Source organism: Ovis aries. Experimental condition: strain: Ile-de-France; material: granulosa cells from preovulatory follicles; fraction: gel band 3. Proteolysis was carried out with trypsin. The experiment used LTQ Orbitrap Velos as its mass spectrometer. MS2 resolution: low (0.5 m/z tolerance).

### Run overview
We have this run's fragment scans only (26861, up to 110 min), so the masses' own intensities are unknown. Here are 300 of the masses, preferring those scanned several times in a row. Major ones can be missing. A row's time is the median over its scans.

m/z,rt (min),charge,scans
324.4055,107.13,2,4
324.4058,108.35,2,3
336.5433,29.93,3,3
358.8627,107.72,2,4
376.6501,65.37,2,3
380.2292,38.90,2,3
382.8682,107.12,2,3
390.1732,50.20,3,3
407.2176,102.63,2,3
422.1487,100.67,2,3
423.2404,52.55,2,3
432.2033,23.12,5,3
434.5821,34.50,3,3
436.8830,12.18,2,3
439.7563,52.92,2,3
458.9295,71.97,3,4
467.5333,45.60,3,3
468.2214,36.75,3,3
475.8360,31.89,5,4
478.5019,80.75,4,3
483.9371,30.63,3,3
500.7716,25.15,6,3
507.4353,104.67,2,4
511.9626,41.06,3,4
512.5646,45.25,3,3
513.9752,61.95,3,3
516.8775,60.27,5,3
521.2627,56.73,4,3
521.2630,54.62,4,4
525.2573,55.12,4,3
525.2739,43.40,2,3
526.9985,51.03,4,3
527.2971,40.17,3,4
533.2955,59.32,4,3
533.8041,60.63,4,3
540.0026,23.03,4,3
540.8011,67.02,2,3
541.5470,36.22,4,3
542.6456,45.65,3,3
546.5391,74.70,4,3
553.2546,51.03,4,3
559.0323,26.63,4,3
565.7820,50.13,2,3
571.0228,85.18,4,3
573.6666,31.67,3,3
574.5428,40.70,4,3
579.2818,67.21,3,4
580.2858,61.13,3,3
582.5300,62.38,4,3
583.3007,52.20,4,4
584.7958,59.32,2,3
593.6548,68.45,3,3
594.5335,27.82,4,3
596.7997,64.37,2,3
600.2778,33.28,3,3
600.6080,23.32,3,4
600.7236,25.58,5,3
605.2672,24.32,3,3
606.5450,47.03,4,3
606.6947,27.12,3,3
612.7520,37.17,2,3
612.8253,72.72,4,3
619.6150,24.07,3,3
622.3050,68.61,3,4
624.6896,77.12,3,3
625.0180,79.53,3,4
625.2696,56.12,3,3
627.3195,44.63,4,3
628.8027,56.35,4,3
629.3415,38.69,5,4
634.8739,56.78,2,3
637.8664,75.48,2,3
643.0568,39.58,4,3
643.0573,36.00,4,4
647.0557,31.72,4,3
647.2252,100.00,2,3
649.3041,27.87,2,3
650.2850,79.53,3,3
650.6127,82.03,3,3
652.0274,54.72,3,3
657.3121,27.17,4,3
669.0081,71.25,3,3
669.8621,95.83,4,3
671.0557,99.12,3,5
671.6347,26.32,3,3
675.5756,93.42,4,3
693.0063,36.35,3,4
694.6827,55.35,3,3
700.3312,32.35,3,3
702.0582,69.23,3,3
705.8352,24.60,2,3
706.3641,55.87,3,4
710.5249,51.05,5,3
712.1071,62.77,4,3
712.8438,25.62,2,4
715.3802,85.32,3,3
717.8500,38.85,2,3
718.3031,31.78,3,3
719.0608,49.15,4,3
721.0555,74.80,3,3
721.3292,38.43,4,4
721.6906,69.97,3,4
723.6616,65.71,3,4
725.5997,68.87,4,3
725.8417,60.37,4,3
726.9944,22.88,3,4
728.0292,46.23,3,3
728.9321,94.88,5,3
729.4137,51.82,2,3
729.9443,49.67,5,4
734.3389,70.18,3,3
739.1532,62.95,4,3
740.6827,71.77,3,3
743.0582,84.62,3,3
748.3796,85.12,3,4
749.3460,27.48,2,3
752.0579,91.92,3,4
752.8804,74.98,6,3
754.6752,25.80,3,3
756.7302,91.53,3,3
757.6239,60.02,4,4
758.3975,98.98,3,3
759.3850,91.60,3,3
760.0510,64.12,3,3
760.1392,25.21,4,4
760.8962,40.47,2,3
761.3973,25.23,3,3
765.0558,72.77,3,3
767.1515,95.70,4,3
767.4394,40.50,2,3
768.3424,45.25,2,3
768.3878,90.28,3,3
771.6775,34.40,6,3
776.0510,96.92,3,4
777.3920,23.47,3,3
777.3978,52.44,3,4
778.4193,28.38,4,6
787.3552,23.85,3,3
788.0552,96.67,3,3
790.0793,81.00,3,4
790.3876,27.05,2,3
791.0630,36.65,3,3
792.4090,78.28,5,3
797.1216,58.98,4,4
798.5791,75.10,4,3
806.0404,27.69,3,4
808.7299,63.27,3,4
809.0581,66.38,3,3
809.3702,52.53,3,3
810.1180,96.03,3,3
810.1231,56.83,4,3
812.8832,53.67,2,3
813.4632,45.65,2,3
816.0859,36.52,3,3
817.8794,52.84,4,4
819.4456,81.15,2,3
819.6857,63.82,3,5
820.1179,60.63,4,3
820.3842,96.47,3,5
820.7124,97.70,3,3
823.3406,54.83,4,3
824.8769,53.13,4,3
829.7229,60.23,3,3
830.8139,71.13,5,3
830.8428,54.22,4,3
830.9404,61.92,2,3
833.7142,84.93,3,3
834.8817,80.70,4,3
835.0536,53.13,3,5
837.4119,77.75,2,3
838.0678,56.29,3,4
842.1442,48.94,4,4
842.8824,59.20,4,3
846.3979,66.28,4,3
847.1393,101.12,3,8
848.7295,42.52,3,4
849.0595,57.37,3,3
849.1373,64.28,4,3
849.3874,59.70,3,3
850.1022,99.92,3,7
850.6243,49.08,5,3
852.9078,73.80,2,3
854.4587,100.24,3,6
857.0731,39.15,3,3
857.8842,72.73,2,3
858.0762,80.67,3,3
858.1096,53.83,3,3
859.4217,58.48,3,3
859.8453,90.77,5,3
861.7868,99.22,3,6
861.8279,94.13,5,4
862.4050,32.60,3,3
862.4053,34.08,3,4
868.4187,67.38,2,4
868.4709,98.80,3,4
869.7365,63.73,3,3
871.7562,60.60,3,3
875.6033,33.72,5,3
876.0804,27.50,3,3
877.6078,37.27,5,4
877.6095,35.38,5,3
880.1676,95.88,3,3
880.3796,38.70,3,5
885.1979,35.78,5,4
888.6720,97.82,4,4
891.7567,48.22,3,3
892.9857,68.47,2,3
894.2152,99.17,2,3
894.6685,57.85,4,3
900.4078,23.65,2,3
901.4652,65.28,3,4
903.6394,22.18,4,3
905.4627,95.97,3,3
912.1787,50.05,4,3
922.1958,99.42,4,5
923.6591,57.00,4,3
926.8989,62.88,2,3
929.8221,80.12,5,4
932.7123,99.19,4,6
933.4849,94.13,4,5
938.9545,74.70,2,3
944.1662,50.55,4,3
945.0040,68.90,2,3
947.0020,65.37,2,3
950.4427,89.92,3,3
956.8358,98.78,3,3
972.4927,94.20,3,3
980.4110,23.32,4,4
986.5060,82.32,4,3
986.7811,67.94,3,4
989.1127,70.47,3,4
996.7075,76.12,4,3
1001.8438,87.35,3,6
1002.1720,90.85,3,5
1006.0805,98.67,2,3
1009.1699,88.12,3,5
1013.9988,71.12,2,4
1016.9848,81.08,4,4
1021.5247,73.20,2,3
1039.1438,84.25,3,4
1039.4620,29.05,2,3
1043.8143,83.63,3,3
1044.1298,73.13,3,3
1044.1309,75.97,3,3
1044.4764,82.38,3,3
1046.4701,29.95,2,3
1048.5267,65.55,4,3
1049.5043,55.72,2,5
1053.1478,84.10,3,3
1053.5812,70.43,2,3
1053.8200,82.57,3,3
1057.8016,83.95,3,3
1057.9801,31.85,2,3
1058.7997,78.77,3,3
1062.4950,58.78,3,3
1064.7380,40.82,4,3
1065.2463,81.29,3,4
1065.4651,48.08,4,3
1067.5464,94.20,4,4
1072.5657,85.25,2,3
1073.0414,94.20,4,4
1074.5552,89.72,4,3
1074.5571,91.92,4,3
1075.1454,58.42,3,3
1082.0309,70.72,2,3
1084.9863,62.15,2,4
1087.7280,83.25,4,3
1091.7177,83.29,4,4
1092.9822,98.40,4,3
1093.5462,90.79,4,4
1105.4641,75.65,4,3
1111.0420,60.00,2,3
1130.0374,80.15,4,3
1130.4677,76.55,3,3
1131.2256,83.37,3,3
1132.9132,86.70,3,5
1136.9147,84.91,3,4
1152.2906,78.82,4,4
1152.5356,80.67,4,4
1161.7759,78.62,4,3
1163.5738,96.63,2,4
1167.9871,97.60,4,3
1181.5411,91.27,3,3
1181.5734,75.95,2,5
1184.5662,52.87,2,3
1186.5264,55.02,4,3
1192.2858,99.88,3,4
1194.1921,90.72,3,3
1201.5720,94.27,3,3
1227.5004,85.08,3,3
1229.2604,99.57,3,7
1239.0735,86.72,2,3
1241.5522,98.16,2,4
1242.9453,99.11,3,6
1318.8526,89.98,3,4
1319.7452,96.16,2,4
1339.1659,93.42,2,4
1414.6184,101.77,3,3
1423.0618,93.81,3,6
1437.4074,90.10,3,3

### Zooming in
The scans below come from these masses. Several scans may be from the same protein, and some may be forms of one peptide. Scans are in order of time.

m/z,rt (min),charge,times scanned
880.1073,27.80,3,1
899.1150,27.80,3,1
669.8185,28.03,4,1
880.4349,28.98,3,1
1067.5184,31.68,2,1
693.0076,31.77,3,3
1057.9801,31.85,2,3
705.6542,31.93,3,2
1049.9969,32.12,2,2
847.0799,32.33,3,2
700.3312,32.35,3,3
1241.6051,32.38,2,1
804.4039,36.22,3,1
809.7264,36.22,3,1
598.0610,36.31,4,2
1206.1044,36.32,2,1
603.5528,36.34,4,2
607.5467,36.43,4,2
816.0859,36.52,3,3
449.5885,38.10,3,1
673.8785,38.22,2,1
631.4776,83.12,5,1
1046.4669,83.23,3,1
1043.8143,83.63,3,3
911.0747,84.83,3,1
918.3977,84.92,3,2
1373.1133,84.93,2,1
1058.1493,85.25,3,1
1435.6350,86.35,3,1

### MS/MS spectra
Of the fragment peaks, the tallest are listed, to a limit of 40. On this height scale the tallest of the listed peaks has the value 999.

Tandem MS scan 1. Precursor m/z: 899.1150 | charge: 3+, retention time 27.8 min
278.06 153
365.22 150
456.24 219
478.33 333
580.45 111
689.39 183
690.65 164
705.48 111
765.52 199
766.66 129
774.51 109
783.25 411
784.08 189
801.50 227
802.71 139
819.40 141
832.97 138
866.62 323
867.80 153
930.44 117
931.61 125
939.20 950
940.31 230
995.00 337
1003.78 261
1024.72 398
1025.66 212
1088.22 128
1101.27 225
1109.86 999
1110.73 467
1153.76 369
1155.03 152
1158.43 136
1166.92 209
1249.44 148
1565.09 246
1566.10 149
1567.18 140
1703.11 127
Fragment ions: 478.33: b4, 580.45: y4, 690.65: b6, 765.52: y5, 783.25: y13^2, 801.50: b7-18, 819.40: b7, 866.62: y6, 867.80: y6+i, 939.20: y16^2, 1003.78: y17^2 or b9, 1024.72: y8, 1025.66: y8+i, 1109.86: y19^2, 1153.76: y9, 1166.92: y20^2, 1565.09: y13, 1566.10: y13+i
Putative peptide: ISYNPDEPSKPSNIESATK[+57.0215]NYKR
How sure: likely, 65%
Alternatives: ISYNPDEPSKPSNIESATKNYK[+57.0215]R, unlikely, 10%
Too few site-determining ions to place the modification firmly.
Protein: Fibrinogen gamma chain (FGG, A0AC11BYL8), if the peptide is right

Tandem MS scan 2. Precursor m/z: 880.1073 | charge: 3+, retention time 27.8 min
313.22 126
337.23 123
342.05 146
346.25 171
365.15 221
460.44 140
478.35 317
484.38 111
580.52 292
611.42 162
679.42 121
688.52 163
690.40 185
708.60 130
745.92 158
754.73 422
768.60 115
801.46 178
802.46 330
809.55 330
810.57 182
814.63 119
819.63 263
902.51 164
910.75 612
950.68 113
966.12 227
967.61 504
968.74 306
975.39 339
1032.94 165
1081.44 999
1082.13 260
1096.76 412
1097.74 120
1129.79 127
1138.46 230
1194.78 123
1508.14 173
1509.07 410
Fragment ions: 460.44: b4-18, 478.35: b4, 484.38: y8^2, 580.52: y4, 690.40: b6, 708.60: y5, 754.73: y13^2, 801.46: b7-18, 802.46: b7-17, 809.55: y6, 810.57: y6+i, 819.63: b7, 910.75: y16^2, 950.68: y8-17, 966.12: b18^2 or y17-18^2, 967.61: y8, 968.74: y8+i, 975.39: y17^2, 1032.94: y18^2, 1081.44: y19^2, 1096.76: y9, 1097.74: y9+i, 1138.46: y20^2, 1508.14: y13
Putative peptide: ISYNPDEPSKPSNIESATKNYKR
How sure: confident, 99%
Protein: Fibrinogen gamma chain (FGG, A0AC11BYL8)

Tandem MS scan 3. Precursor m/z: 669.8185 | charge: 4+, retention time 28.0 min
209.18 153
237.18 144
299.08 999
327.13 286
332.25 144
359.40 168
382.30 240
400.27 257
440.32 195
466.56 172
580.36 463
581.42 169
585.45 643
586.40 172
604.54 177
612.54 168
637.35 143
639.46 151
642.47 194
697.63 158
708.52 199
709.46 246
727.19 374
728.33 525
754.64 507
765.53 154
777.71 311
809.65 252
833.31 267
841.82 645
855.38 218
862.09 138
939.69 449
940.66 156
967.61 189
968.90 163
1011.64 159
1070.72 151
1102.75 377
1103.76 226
Fragment ions: 580.36: y4, 581.42: y4+i, 585.45: b10^2, 708.52: y5, 728.33: b6, 754.64: y13^2, 809.65: y6 or y14-18^2, 855.38: b15^2 or y22^3, 862.09: y15^2, 967.61: y8
Putative peptide: ISYNPDEPSKPSNIESATKNYKR plus a calcium ion in place of two protons (+37.947 Da), site not determined
How sure: possible, 40%
Protein: Fibrinogen gamma chain (FGG, A0AC11BYL8), if the peptide is right

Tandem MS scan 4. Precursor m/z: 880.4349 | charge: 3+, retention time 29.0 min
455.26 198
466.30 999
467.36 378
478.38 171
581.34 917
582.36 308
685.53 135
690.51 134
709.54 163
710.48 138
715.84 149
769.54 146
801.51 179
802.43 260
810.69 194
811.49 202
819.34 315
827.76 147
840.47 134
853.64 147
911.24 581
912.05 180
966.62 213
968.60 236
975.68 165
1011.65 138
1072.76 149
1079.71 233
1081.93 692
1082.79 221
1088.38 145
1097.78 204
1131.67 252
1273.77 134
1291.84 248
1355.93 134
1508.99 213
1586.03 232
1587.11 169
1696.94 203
Against scan 2, this peptide measures about 0.98 Da heavier. Shared peaks include scan 2's b4, b6, y16^2, y17^2 and y19^2.
Fragment ions: 466.30: y3, 467.36: y3+i, 478.38: b4, 581.34: y4, 582.36: y4+i, 690.51: b6, 709.54: y5, 801.51: b7-18, 802.43: b7-17, 810.69: y6, 819.34: y14^2 or b7, 827.76: b15-18^2, 853.64: y15-18^2, 911.24: y16^2, 968.60: y8, 975.68: y17^2, 1072.76: y19-18^2, 1079.71: y9-18, 1081.93: y19^2, 1097.78: y9, 1131.67: b10, 1508.99: y13
Putative peptide: ISYNPDEPSKPSNIESATKN[+0.9840]YKR
How sure: likely, 70%
Protein: Fibrinogen gamma chain (FGG, A0AC11BYL8), if the peptide is right

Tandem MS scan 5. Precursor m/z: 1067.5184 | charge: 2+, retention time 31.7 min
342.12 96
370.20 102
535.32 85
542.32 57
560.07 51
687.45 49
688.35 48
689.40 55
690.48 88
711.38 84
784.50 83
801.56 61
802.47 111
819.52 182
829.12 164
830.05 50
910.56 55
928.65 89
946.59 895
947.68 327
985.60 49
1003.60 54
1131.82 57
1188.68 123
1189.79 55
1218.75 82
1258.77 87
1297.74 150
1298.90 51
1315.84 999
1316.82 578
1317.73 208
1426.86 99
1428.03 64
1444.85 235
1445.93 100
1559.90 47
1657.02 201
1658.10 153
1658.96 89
Fragment ions: 535.32: y5, 690.48: b6, 801.56: b7-18, 802.47: b7-17, 819.52: b7, 829.12: y15^2, 928.65: y9-18, 946.59: y9, 947.68: y9+i, 985.60: b9-18, 1003.60: b9, 1131.82: y10, 1188.68: b10, 1189.79: b10+i, 1218.75: y11, 1297.74: y12-18, 1298.90: y12-18+i, 1315.84: y12, 1316.82: y12+i, 1426.86: y13-18, 1428.03: y13-18+i, 1444.85: y13, 1445.93: y13+i, 1559.90: y14, 1657.02: y15, 1658.10: y15+i
Putative peptide: ISYNPDEPSK[+57.0215]PSNIESATK
How sure: possible, 40%
Protein: Fibrinogen gamma chain (FGG, A0AC11BYL8), if the peptide is right

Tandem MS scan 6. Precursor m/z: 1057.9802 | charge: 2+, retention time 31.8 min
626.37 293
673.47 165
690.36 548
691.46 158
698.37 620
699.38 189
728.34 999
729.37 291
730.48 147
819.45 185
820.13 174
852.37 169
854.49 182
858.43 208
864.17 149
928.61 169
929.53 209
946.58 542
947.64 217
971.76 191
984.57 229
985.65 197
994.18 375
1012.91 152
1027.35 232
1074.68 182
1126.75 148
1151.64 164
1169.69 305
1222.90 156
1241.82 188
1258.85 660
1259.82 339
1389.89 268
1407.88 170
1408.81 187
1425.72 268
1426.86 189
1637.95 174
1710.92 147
Fragment ions: 673.47: b6-17, 690.36: b6, 691.46: b6+i, 819.45: y15^2, 928.61: y9-18, 929.53: y9-17, 946.58: y9, 947.64: y9+i, 1074.68: y10, 1151.64: b10-18, 1169.69: b10, 1258.85: y12, 1259.82: y12+i, 1425.72: y13, 1426.86: y13+i, 1637.95: y15
Putative peptide: ISYNPDEPSKPSNIESATK + a calcium ion in place of two protons (+37.947 Da) (site open)
How sure: possible, 40%
Protein: Fibrinogen gamma chain (FGG, A0AC11BYL8), if the peptide is right

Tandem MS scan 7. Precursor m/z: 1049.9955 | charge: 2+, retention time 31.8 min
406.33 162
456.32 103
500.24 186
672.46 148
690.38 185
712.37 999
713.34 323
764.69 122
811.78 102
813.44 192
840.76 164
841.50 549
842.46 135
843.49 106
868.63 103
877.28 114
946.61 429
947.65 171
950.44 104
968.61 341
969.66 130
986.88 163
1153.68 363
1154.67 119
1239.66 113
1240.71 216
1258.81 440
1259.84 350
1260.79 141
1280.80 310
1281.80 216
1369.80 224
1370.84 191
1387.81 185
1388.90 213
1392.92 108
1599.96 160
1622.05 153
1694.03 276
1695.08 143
Fragment ions: 406.33: y4, 712.37: b6, 713.34: b6+i, 811.78: y15^2, 813.44: a7, 841.50: b7, 842.46: b7+i, 868.63: y16^2, 946.61: y9, 947.65: y9+i, 1153.68: b10, 1154.67: b10+i, 1240.71: y12-18, 1258.81: y12, 1259.84: y12+i, 1369.80: y13-18, 1387.81: y13, 1622.05: y15, 1694.03: b15, 1695.08: b15+i
Putative peptide: ISYNPDEPSKPSNIESATK plus a sodium ion in place of a proton (+21.982 Da), site not determined
How sure: possible, 40%
Protein: Fibrinogen gamma chain (FGG, A0AC11BYL8), if the peptide is right

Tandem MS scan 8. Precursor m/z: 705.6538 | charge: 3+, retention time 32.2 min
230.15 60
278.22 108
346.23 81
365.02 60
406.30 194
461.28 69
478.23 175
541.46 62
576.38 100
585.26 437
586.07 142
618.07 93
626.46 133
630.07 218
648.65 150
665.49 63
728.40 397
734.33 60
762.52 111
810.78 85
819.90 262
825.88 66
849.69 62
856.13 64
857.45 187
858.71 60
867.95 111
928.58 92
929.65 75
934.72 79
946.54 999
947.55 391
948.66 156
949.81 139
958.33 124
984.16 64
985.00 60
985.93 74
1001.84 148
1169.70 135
Fragment ions: 230.15: y2-18, 346.23: b3-18, 406.30: y4, 461.28: b4-17, 478.23: b4, 576.38: b10-18^2, 585.26: b10^2, 630.07: y12^2, 648.65: y6, 728.40: b6, 734.33: b13^2, 762.52: y7, 849.69: y8, 857.45: b7, 928.58: y9-18, 934.72: b17^2, 946.54: y9, 947.55: y9+i, 958.33: y17^2, 1001.84: y18^2, 1169.70: b10
Putative peptide: ISYNPDEPSKPSNIESATK with a calcium ion in place of two protons (+37.947 Da) (unlocalised)
How sure: probable, 90%
Protein: Fibrinogen gamma chain (FGG, A0AC11BYL8)

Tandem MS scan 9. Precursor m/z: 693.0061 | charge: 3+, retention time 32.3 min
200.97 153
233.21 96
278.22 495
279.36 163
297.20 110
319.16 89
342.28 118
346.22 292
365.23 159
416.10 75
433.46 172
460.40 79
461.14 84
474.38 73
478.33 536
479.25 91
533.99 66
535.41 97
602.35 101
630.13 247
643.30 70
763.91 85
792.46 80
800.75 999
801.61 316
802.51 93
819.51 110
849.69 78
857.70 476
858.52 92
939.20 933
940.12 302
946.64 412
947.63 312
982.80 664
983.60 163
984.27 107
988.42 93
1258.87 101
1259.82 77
Relative to scan 8, the neutral mass is about 37.94 Da lighter. The peaks in common include that scan's b4, y8, y9 and y12^2. Shifted by that mass, divided by the ion's charge: that scan's b7 to 819.51, y17^2 to 939.20, y18^2 to 982.80.
Fragment ions: 460.40: b4-18, 478.33: b4, 479.25: b4+i, 533.99: y15^3, 535.41: y5, 630.13: y12^2, 800.75: y15^2, 819.51: b7, 849.69: y8, 857.70: y16^2, 939.20: y17^2, 946.64: y9, 947.63: y9+i, 982.80: y18^2, 1258.87: y12, 1259.82: y12+i
Putative peptide: ISYNPDEPSKPSNIESATK
How sure: confident, 99%
Protein: Fibrinogen gamma chain (FGG, A0AC11BYL8)

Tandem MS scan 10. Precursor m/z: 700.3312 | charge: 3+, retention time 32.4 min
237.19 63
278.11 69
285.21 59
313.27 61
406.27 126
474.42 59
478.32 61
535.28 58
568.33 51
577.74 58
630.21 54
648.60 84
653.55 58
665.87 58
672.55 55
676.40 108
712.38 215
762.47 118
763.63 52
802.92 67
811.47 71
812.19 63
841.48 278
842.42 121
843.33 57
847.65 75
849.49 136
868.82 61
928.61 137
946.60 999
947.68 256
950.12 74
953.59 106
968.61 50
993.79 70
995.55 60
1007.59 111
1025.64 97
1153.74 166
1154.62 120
Compared with scan 9, this peptide measures about 21.98 Da heavier. The peaks in common include scan 9's b4, y5, y8, y9 and y12^2. Shifted by that mass, divided by the ion's charge: scan 9's b7 to 841.48, y15^2 to 811.47, y17^2 to 950.12, y18^2 to 993.79.
Fragment ions: 406.27: y4, 478.32: b4, 535.28: y5, 568.33: b10-18^2, 630.21: y12^2, 648.60: y6, 712.38: b6, 762.47: y7, 763.63: y7+i, 811.47: y15^2, 841.48: b7, 842.42: b7+i, 847.65: b15^2, 849.49: y8, 928.61: y9-18, 946.60: y9, 947.68: y9+i, 950.12: y17^2, 993.79: y18^2, 1007.59: b9-18, 1025.64: b9, 1153.74: b10, 1154.62: b10+i
Putative peptide: ISYNPDEPSKPSNIESATK with a sodium ion in place of a proton (+21.982 Da) (unlocalised)
How sure: probable, 90%
Protein: Fibrinogen gamma chain (FGG, A0AC11BYL8)

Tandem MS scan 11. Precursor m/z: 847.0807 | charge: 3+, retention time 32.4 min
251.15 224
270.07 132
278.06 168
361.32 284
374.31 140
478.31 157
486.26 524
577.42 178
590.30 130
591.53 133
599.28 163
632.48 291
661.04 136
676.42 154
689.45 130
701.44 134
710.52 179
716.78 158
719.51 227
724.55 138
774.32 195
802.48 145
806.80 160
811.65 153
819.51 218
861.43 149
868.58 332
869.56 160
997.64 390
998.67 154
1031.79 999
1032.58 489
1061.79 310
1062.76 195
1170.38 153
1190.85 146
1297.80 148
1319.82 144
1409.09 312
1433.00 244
Fragment ions: 478.31: b4, 591.53: y4-18, 710.52: y5, 802.48: b7-17, 819.51: b7, 861.43: y15^2, 868.58: y7, 869.56: y7+i, 997.64: y8, 998.67: y8+i, 1031.79: y18^2, 1170.38: y20^2
Putative peptide: ISYNPDEPSKPSNIESATK[+57.0215]NYK
How sure: unlikely, 25%
Alternatives: ISYNPDEPSK[+57.0215]PSNIESATKNYK, unlikely, 10%
Too few site-determining ions to place the modification firmly.
Protein: Fibrinogen gamma chain (FGG, A0AC11BYL8), if the peptide is right

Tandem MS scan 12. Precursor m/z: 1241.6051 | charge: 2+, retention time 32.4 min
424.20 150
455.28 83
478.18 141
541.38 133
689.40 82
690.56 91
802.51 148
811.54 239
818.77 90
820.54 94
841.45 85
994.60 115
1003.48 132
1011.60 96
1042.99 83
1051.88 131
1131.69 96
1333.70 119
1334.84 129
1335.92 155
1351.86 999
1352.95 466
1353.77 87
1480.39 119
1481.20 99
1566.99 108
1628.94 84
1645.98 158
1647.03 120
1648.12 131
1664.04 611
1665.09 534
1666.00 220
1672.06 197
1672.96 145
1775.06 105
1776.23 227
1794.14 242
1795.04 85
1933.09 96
Against scan 2, this peptide measures about 156.10 Da lighter. Shared peaks include scan 2's b4 and b6. Shifted by that mass: scan 2's y4 to 424.20 (y3 here), y8 to 811.54 (y7 here), y13 to 1351.86 (y12 here).
Fragment ions: 424.20: y3, 478.18: b4, 690.56: b6, 802.51: b7-17, 811.54: y7, 1003.48: b9, 1131.69: b10, 1333.70: y12-18, 1334.84: y12-17, 1351.86: y12, 1352.95: y12+i, 1566.99: y14, 1645.98: y15-18, 1647.03: y15-18+i, 1664.04: y15, 1665.09: y15+i, 1672.06: b15, 1672.96: b15+i, 1775.06: y16-18
Putative peptide: ISYNPDEPSKPSNIESATKNYK
How sure: probable, 90%
Protein: Fibrinogen gamma chain (FGG, A0AC11BYL8)

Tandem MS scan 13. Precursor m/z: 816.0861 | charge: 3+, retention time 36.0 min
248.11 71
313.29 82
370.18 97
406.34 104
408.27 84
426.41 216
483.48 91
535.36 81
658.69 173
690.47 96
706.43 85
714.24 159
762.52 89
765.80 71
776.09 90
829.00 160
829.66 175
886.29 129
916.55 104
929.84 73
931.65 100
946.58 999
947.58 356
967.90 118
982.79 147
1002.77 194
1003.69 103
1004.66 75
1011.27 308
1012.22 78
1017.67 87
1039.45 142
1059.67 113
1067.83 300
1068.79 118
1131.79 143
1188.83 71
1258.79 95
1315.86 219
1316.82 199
Fragment ions: nothing assigned
Putative peptide: no reliable match

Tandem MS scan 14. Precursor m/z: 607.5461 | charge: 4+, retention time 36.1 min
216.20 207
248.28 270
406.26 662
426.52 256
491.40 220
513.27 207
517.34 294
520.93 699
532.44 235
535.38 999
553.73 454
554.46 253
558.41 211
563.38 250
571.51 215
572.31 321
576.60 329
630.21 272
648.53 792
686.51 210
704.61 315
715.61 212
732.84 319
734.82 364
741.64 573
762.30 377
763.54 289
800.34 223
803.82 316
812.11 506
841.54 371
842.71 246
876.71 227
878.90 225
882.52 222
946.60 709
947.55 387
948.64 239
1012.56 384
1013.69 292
Relative to scan 8, the neutral mass is about 312.22 Da heavier. The peaks in common include scan 8's y4, y6, y7, y9 and y12^2. Shifted by that mass, divided by the ion's charge: that scan's b10^2 to 741.64 (b13^2 here).
Fragment ions: 248.28: y2, 406.26: y4, 426.52: b4, 513.27: b5, 517.34: y5-18, 520.93: b9^2, 535.38: y5, 630.21: y12^2, 648.53: y6, 741.64: b13^2, 762.30: y7, 876.71: y16^2, 946.60: y9, 947.55: y9+i
Putative peptide: AIKISYNPDEPSKPSNIESATK with a calcium ion in place of two protons (+37.947 Da); the site is not settled
How sure: probable, 90%
Protein: Fibrinogen gamma chain (FGG, A0AC11BYL8)

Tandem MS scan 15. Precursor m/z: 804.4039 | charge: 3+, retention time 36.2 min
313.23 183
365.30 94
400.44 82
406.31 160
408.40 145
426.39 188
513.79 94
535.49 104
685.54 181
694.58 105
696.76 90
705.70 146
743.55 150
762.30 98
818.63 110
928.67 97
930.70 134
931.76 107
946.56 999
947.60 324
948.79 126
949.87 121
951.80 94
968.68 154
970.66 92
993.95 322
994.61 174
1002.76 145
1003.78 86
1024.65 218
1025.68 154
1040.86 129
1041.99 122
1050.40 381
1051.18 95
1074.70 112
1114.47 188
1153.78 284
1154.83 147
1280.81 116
Compared with scan 10, this peptide measures about 312.22 Da heavier. The peaks in common include scan 10's y4, y9 and y18^2. Shifted by that mass: that scan's y7 to 1074.70 (y10 here).
Fragment ions: 313.23: b3, 406.31: y4, 408.40: b4-18, 426.39: b4, 705.70: y13^2, 946.56: y9, 947.60: y9+i, 993.95: y18^2, 994.61: b18-18^2, 1050.40: y19^2, 1074.70: y10, 1114.47: y20^2
Putative peptide: AIKISYNPDEPSKPSNIESATK and a sodium ion in place of a proton (+21.982 Da), position not fixed by the fragments
How sure: probable, 90%
Protein: Fibrinogen gamma chain (FGG, A0AC11BYL8)

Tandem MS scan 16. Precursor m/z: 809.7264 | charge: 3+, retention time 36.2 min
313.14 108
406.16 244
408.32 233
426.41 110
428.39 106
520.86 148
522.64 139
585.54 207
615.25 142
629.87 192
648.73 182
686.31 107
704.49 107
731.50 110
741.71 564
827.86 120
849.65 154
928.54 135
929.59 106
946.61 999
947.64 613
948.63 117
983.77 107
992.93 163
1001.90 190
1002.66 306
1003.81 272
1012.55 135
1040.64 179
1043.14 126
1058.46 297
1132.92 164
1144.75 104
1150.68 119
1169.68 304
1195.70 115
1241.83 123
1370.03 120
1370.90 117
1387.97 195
Fragment ions: 406.16: y4, 408.32: b4-18, 426.41: b4, 520.86: b9^2, 585.54: b10^2, 629.87: y12^2, 741.71: b13^2, 849.65: y8, 928.54: y9-18, 946.61: y9, 947.64: y9+i, 1001.90: y18^2, 1002.66: b18-18^2, 1012.55: a9, 1040.64: b9, 1058.46: y19^2, 1144.75: y11-17, 1169.68: b10, 1387.97: y13
Putative peptide: AIKISYNPDEPSKPSNIESATK and a calcium ion in place of two protons (+37.947 Da), position not fixed by the fragments
How sure: possible, 40%
Protein: Fibrinogen gamma chain (FGG, A0AC11BYL8), if the peptide is right

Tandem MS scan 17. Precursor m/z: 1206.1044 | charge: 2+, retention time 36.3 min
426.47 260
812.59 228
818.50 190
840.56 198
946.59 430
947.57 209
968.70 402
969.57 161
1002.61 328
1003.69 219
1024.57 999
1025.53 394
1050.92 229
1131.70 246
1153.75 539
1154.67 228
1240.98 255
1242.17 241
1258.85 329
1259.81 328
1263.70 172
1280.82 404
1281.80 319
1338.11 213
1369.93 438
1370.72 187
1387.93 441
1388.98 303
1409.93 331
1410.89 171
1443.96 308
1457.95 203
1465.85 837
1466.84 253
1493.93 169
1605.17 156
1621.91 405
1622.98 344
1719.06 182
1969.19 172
Fragment ions: 426.47: b4, 946.59: y9, 947.57: y9+i, 1024.57: b9, 1025.53: b9+i, 1153.75: b10, 1154.67: b10+i, 1258.85: y12, 1259.81: y12+i, 1387.93: y13, 1388.98: y13+i, 1465.85: b13, 1466.84: b13+i, 1621.91: y15, 1622.98: y15+i
Putative peptide: AIKISYNPDEPSKPSNIESATK, carrying a sodium ion in place of a proton (+21.982 Da) at an undetermined site
How sure: possible, 40%
Protein: Fibrinogen gamma chain (FGG, A0AC11BYL8), if the peptide is right

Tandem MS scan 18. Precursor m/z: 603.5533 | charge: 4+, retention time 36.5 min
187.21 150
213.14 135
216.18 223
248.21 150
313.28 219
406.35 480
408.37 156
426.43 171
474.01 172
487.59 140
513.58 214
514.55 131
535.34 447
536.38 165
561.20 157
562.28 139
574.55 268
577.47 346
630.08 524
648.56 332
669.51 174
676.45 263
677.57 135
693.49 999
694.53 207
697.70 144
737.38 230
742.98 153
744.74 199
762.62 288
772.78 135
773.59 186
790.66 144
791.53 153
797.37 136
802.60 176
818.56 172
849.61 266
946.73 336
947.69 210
Same neutral mass as scan 15, at another charge and at about the same time. A modification may sit on another residue here, which would move the fragments between the two sites. Recurring here: that scan's b3, b4, y4 and y9.
Fragment ions: 248.21: y2, 313.28: b3, 406.35: y4, 408.37: b4-18, 426.43: b4, 474.01: y9^2, 513.58: b5, 535.34: y5, 536.38: y5+i, 577.47: b10^2, 630.08: y12^2, 648.56: y6, 669.51: b12^2 or b18^3, 676.45: b6, 677.57: b6+i, 762.62: y7, 790.66: b7, 849.61: y8, 946.73: y9, 947.69: y9+i
Putative peptide: AIKISYNPDEPSKPSNIESATK + a sodium ion in place of a proton (+21.982 Da) (site open)
How sure: probable, 90%
Protein: Fibrinogen gamma chain (FGG, A0AC11BYL8)

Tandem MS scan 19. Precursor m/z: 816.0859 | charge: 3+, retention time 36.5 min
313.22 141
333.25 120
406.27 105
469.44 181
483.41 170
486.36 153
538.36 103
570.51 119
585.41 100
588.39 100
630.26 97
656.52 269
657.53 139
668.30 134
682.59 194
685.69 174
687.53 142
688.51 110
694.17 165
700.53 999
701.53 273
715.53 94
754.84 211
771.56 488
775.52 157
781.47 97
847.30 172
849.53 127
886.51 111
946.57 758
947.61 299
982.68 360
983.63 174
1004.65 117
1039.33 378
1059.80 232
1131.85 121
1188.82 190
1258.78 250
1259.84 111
Fragment ions: 406.27: y4, 483.41: b4, 570.51: b5, 630.26: y12^2, 715.53: b6-18, 849.53: y8, 946.57: y9, 947.61: y9+i, 982.68: y18^2, 1039.33: y19^2, 1059.80: b9, 1188.82: b10, 1258.78: y12, 1259.84: y12+i
Putative peptide: [+57.0215]-AIKISYNPDEPSKPSNIESATK
How sure: unlikely, 20%
Alternatives: AIK[+57.0215]ISYNPDEPSKPSNIESATK, unlikely, 20%
Too few site-determining ions to place the modification firmly.
Protein: Fibrinogen gamma chain (FGG, A0AC11BYL8), if the peptide is right

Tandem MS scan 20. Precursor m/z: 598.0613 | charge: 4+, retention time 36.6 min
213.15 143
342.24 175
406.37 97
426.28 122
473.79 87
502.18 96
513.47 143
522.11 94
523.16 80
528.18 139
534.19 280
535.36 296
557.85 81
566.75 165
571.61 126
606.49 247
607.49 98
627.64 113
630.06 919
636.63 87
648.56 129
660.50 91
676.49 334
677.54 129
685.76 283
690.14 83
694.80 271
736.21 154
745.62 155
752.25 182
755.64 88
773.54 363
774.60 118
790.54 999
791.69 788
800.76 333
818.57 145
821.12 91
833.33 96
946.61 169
Relative to scan 18, this peptide measures about 21.97 Da lighter. The peaks in common include that scan's b5, b6, b7, y4, y5, y9, y9^2 and y12^2.
Fragment ions: 406.37: y4, 426.28: b4, 473.79: y9^2, 513.47: b5, 534.19: y15^3, 535.36: y5, 630.06: y12^2, 648.56: y6 or a6, 676.49: b6, 677.54: b6+i, 752.25: y14^2, 773.54: y21^3 or b7-17, 790.54: b7, 800.76: y15^2, 946.61: y9
Putative peptide: AIKISYNPDEPSKPSNIESATK
How sure: confident, 99%
Protein: Fibrinogen gamma chain (FGG, A0AC11BYL8)

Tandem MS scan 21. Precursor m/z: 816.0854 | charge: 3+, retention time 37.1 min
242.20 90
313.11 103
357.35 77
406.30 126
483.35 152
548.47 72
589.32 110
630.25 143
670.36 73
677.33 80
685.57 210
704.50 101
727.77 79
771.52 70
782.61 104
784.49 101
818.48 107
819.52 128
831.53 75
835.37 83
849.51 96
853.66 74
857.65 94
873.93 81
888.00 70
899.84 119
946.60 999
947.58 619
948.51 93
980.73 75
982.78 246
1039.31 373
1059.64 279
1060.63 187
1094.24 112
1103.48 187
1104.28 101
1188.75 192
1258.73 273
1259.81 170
Fragment ions: 242.20: b2, 406.30: y4, 483.35: b4, 630.25: y12^2, 685.57: y13-18^2, 819.52: a7, 831.53: y8-18, 849.51: y8, 857.65: y16^2, 899.84: b16^2, 946.60: y9, 947.58: y9+i, 982.78: y18^2, 1039.31: y19^2, 1059.64: b9, 1060.63: b9+i, 1094.24: y20-18^2, 1103.48: y20^2, 1188.75: b10, 1258.73: y12, 1259.81: y12+i
Putative peptide: [+57.0215]-AIKISYNPDEPSKPSNIESATK
How sure: unlikely, 35%
Protein: Fibrinogen gamma chain (FGG, A0AC11BYL8), if the peptide is right

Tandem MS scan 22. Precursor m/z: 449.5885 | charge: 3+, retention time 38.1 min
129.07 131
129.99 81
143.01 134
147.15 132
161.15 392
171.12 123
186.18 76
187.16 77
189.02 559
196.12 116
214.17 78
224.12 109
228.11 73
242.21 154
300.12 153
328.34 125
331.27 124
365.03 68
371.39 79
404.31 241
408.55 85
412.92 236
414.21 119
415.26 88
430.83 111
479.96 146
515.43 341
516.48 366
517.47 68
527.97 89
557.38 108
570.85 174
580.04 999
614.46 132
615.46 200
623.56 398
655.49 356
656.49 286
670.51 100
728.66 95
Fragment ions: 147.15: y1, 161.15: a2, 171.12: b2-18, 189.02: b2, 242.21: y2-18, 300.12: b3-18, 331.27: y3, 365.03: y6^2, 479.96: y8^2, 515.43: y9^2, 516.48: y4, 517.47: y4+i, 570.85: y10-18^2, 580.04: y10^2, 614.46: y11-18^2, 615.46: y5, 623.56: y11^2, 728.66: y6
Putative peptide: TSEATELVK[+57.0215]AIK
How sure: probable, 90%
Protein: Fibrinogen gamma chain (FGG, A0AC11BYL8)

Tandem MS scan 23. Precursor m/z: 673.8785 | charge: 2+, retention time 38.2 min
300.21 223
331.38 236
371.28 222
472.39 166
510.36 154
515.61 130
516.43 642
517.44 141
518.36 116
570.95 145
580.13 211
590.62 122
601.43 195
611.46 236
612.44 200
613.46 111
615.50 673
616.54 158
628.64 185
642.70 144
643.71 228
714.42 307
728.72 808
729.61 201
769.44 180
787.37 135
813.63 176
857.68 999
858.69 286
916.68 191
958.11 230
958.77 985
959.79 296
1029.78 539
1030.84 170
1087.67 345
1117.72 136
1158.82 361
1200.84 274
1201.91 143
The same neutral mass as scan 22, at another charge and at about the same time. Recurring here: scan 22's y3, y4, y5, y6, y9^2 and y10^2.
Fragment ions: 300.21: b3-18, 331.38: y3, 371.28: b4-18, 472.39: b5-18, 515.61: y9^2, 516.43: y4, 517.44: y4+i, 580.13: y10^2, 615.50: y5, 616.54: y5+i, 714.42: b7-18, 728.72: y6, 729.61: y6+i, 857.68: y7, 858.69: y7+i, 958.77: y8, 959.79: y8+i, 1029.78: y9, 1030.84: y9+i, 1087.67: b10, 1158.82: y10, 1200.84: b11, 1201.91: b11+i
Putative peptide: TSEATELVK[+57.0215]AIK
How sure: likely, 75%
Protein: Fibrinogen gamma chain (FGG, A0AC11BYL8), if the peptide is right

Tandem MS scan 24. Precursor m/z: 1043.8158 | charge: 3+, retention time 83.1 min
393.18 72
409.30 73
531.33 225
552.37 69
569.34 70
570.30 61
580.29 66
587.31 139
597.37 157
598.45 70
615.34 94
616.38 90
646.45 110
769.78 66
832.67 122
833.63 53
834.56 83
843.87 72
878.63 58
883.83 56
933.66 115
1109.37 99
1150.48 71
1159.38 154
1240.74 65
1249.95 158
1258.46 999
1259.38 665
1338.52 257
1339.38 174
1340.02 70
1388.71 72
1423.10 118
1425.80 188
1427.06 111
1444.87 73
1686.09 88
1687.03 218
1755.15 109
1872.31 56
Fragment ions: 531.33: y4, 587.31: a5, 597.37: b5-18, 598.45: b5-18+i, 615.34: b5, 646.45: y5, 832.67: y7, 833.63: y7+i, 834.56: y14-18^2, 933.66: y8, 1159.38: y20^2, 1240.74: b11-18, 1258.46: y22^2, 1338.52: y23^2 or y11, 1425.80: y12, 1444.87: b13, 1686.09: y14
Putative peptide: FGSYC[+57.0215]PTTC[+71.0371]GIADFLSNYQTSVDKDLR
How sure: unlikely, 35%
Protein: Fibrinogen gamma chain (FGG, A0AC11BYL8), if the peptide is right

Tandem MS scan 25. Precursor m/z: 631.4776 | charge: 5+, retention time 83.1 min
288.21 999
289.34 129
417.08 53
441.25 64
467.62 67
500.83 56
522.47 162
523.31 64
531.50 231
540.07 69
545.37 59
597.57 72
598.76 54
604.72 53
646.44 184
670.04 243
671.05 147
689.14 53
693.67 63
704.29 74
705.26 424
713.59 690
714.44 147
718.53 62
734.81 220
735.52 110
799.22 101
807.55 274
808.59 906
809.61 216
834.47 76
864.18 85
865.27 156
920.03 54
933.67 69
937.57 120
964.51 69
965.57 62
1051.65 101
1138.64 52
Fragment ions: 288.21: y2, 417.08: y7^2, 467.62: y8^2, 531.50: y4, 646.44: y5, 670.04: y11^2, 713.59: y12^2, 734.81: b13^2, 808.59: b14^2, 865.27: b15^2, 920.03: y15^2, 933.67: y8
Putative peptide: FGSYC[+57.0215]PTTC[+57.0215]GIADFLSNYQTSVDKDLR plus a calcium ion in place of two protons (+37.947 Da), site not determined
How sure: possible, 40%
Protein: Fibrinogen gamma chain (FGG, A0AC11BYL8), if the peptide is right

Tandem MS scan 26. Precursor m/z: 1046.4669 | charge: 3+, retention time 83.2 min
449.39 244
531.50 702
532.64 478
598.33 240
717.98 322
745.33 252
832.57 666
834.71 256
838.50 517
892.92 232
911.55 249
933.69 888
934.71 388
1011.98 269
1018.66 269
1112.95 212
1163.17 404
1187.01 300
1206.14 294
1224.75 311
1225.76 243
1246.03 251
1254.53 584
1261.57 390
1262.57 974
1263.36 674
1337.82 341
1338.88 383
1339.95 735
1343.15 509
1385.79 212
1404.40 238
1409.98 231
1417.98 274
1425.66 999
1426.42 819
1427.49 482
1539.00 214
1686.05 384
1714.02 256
Fragment ions: 531.50: y4, 598.33: b5-17, 717.98: b13-18^2, 832.57: y7, 834.71: y14-18^2, 933.69: y8, 934.71: y8+i, 1112.95: y19^2, 1163.17: y20^2, 1224.75: y10, 1225.76: y10+i, 1262.57: y22^2, 1338.88: y11, 1425.66: b25^2 or y12, 1539.00: y13, 1686.05: y14
Putative peptide: FGSYC[+57.0215]PTTC[+57.0215]GIADFLSNYQTSVDKDLR with a sodium ion in place of a proton (+21.982 Da) (unlocalised)
How sure: probable, 90%
Protein: Fibrinogen gamma chain (FGG, A0AC11BYL8)

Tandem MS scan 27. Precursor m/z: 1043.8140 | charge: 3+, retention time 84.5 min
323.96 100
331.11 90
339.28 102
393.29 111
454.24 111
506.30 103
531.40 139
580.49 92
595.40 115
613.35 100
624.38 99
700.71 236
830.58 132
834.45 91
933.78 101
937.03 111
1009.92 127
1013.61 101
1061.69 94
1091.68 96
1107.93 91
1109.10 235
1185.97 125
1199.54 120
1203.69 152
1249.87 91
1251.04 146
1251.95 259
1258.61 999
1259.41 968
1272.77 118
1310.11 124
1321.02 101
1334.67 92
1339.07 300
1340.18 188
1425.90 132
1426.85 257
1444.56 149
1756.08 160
Fragment ions: nothing assigned
Putative peptide: unidentified

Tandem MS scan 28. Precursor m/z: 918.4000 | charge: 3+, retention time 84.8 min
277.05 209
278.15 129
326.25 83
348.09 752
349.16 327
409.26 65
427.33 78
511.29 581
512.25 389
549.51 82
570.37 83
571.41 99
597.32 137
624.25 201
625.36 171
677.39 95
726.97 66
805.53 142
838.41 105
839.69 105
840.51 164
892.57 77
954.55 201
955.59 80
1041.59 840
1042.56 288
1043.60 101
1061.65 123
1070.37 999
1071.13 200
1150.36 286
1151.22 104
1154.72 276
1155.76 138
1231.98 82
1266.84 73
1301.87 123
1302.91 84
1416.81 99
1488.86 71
Fragment ions: 427.33: a4, 549.51: y5, 597.32: b5-18, 677.39: y6, 726.97: b13^2, 840.51: y7, 954.55: y8, 955.59: y8+i, 1041.59: y9, 1042.56: y9+i, 1070.37: y19^2, 1150.36: y20^2, 1154.72: y10, 1155.76: y10+i, 1231.98: y21^2, 1266.84: y22-17^2, 1301.87: y11, 1302.91: y11+i
Putative peptide: FGSYC[+57.0215]PTTC[+57.0215]GIADFLSNYQTSVDK and a sodium ion in place of a proton (+21.982 Da), position not fixed by the fragments
How sure: possible, 40%
Protein: Fibrinogen gamma chain (FGG, A0AC11BYL8), if the peptide is right

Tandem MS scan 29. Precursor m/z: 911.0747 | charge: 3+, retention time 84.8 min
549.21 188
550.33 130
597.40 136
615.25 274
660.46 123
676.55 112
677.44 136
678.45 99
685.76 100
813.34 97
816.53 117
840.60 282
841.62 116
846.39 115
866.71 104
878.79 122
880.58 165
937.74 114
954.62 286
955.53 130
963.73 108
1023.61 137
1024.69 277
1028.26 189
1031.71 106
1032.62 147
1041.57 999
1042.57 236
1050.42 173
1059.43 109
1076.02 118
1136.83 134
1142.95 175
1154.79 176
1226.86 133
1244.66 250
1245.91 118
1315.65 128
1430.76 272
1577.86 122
Fragment ions: 597.40: b5-18, 615.25: b5, 660.46: y6-17, 677.44: y6, 813.34: b7, 840.60: y7, 841.62: y7+i, 880.58: b16-18^2, 937.74: b17-18^2, 954.62: y8, 955.53: y8+i, 1023.61: y9-18, 1024.69: y9-17, 1028.26: b18^2, 1041.57: y9, 1042.57: y9+i, 1059.43: y19^2, 1142.95: b20^2, 1154.79: y10, 1226.86: b22-18^2, 1244.66: b11, 1315.65: b12, 1430.76: b13, 1577.86: b14
Putative peptide: FGSYC[+57.0215]PTTC[+57.0215]GIADFLSNYQTSVDK
How sure: probable, 90%
Protein: Fibrinogen gamma chain (FGG, A0AC11BYL8)

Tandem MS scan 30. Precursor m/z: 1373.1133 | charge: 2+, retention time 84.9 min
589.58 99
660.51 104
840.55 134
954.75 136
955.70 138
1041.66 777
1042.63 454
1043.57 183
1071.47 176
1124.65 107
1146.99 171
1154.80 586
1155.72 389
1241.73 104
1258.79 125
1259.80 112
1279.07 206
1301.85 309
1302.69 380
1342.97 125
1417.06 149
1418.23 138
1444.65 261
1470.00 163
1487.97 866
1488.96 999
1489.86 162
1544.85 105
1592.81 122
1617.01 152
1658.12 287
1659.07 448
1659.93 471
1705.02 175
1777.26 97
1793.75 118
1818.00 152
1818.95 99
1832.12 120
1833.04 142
Fragment ions: 660.51: y6-17, 840.55: y7, 954.75: y8, 1041.66: y9, 1042.63: y9+i, 1154.80: y10, 1155.72: y10+i, 1258.79: b11, 1259.80: b11+i, 1301.85: y11, 1417.06: y12, 1418.23: y12+i, 1444.65: b13, 1470.00: y13-18, 1487.97: y13, 1488.96: y13+i, 1658.12: y15, 1705.02: b15, 1832.12: y16, 1833.04: y16+i
Putative peptide: FGSYC[+57.0215]PTTC[+71.0371]GIADFLSNYQTSVDK
How sure: possible, 40%
Protein: Fibrinogen gamma chain (FGG, A0AC11BYL8), if the peptide is right

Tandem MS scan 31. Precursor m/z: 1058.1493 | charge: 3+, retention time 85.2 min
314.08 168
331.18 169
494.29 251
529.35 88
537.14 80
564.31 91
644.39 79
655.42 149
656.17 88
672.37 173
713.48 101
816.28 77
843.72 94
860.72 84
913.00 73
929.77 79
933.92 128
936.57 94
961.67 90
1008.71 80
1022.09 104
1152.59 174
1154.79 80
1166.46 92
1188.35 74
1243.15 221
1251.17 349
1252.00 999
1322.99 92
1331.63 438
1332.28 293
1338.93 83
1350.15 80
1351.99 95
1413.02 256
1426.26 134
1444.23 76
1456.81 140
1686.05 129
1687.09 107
Fragment ions: 331.18: b3-18, 494.29: b4-18, 644.39: a5, 672.37: b5, 713.48: y12^2, 843.72: y14^2, 936.57: y16^2, 1188.35: b10, 1251.17: y22^2, 1338.93: y11, 1413.02: y24^2, 1686.05: y14, 1687.09: y14+i
Putative peptide: [+57.0215]-FGSYC[+57.0215]PTTC[+57.0215]GIADFLSNYQTSVDKDLR
How sure: unlikely, 35%
Protein: Fibrinogen gamma chain (FGG, A0AC11BYL8), if the peptide is right

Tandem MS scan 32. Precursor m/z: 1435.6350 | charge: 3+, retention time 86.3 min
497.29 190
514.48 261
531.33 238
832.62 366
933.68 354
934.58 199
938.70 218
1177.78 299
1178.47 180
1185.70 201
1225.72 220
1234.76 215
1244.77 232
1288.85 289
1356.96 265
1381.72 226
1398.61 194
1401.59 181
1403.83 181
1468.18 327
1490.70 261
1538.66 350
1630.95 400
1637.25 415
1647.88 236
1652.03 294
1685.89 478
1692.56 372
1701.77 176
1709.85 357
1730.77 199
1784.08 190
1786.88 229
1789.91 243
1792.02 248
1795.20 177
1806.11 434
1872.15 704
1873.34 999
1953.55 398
Fragment ions: 514.48: y4-17, 531.33: y4, 832.62: y7, 933.68: y8, 934.58: y8+i, 1538.66: y13, 1630.95: b13, 1685.89: y14, 1784.08: y15-17, 1872.15: y16, 1873.34: y16+i
Putative peptide: DNC[+57.0215]C[+57.0215]ILDERFGSYC[+57.0215]PTTC[+71.0371]GIADFLSNYQTSVDKDLR
How sure: unlikely, 25%
Protein: Fibrinogen gamma chain (FGG, A0AC11BYL8), if the peptide is right

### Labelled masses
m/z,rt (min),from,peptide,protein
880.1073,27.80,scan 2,ISYNPDEPSKPSNIESATKNYKR,FGG
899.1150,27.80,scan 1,ISYNPDEPSKPSNIESATK[+57.0215]NYKR (uncertain),"FGG, if the peptide is right"
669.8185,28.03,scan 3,ISYNPDEPSKPSNIESATKNYKR with a calcium ion in place of two protons (+37.947 Da); the site is not settled (only a guess),"FGG, if the peptide is right"
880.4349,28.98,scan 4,ISYNPDEPSKPSNIESATKN[+0.9840]YKR (uncertain),"FGG, if the peptide is right"
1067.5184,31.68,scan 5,ISYNPDEPSK[+57.0215]PSNIESATK (only a guess),"FGG, if the peptide is right"
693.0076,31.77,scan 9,ISYNPDEPSKPSNIESATK,FGG
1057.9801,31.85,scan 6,"ISYNPDEPSKPSNIESATK, carrying a calcium ion in place of two protons (+37.947 Da) at an undetermined site (only a guess)","FGG, if the peptide is right"
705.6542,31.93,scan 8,"ISYNPDEPSKPSNIESATK, carrying a calcium ion in place of two protons (+37.947 Da) at an undetermined site",FGG
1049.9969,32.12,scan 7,ISYNPDEPSKPSNIESATK with a sodium ion in place of a proton (+21.982 Da) (unlocalised) (only a guess),"FGG, if the peptide is right"
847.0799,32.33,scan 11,ISYNPDEPSKPSNIESATK[+57.0215]NYK (only a guess),"FGG, if the peptide is right"
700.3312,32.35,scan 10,ISYNPDEPSKPSNIESATK with a sodium ion in place of a proton (+21.982 Da); the site is not settled,FGG
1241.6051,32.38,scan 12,ISYNPDEPSKPSNIESATKNYK,FGG
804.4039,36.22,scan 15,AIKISYNPDEPSKPSNIESATK with a sodium ion in place of a proton (+21.982 Da); the site is not settled,FGG
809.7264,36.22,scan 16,"AIKISYNPDEPSKPSNIESATK, carrying a calcium ion in place of two protons (+37.947 Da) at an undetermined site (only a guess)","FGG, if the peptide is right"
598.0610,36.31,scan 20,AIKISYNPDEPSKPSNIESATK,FGG
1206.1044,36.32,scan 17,AIKISYNPDEPSKPSNIESATK with a sodium ion in place of a proton (+21.982 Da); the site is not settled (only a guess),"FGG, if the peptide is right"
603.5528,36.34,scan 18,AIKISYNPDEPSKPSNIESATK + a sodium ion in place of a proton (+21.982 Da) (site open),FGG
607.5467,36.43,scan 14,"AIKISYNPDEPSKPSNIESATK and a calcium ion in place of two protons (+37.947 Da), position not fixed by the fragments",FGG
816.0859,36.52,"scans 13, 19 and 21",[+57.0215]-AIKISYNPDEPSKPSNIESATK (only a guess),"FGG, if the peptide is right"
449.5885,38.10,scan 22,TSEATELVK[+57.0215]AIK,FGG
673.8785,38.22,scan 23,TSEATELVK[+57.0215]AIK (uncertain),"FGG, if the peptide is right"
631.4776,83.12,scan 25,FGSYC[+57.0215]PTTC[+57.0215]GIADFLSNYQTSVDKDLR with a calcium ion in place of two protons (+37.947 Da) (unlocalised) (only a guess),"FGG, if the peptide is right"
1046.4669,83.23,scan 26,FGSYC[+57.0215]PTTC[+57.0215]GIADFLSNYQTSVDKDLR with a sodium ion in place of a proton (+21.982 Da) (unlocalised),FGG
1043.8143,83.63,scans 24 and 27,FGSYC[+57.0215]PTTC[+71.0371]GIADFLSNYQTSVDKDLR (only a guess),"FGG, if the peptide is right"
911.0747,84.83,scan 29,FGSYC[+57.0215]PTTC[+57.0215]GIADFLSNYQTSVDK,FGG
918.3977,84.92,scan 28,"FGSYC[+57.0215]PTTC[+57.0215]GIADFLSNYQTSVDK plus a sodium ion in place of a proton (+21.982 Da), site not determined (only a guess)","FGG, if the peptide is right"
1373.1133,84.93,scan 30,FGSYC[+57.0215]PTTC[+71.0371]GIADFLSNYQTSVDK (only a guess),"FGG, if the peptide is right"
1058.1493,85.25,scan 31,[+57.0215]-FGSYC[+57.0215]PTTC[+57.0215]GIADFLSNYQTSVDKDLR (only a guess),"FGG, if the peptide is right"
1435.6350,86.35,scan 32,DNC[+57.0215]C[+57.0215]ILDERFGSYC[+57.0215]PTTC[+71.0371]GIADFLSNYQTSVDKDLR (only a guess),"FGG, if the peptide is right"

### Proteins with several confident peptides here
- Scans 2, 8, 9, 10, 12, 14, 15, 18, 20, 22, 26 and 29: 7 peptides of Fibrinogen gamma chain (FGG, A0AC11BYL8). These scans cover residues 39-65 and 78-112 of its 434 residues. Scans 1, 3, 4, 5, 6, 7, 11, 16, 17, 19, 21, 23, 24, 25, 28, 30, 31 and 32 may belong here too.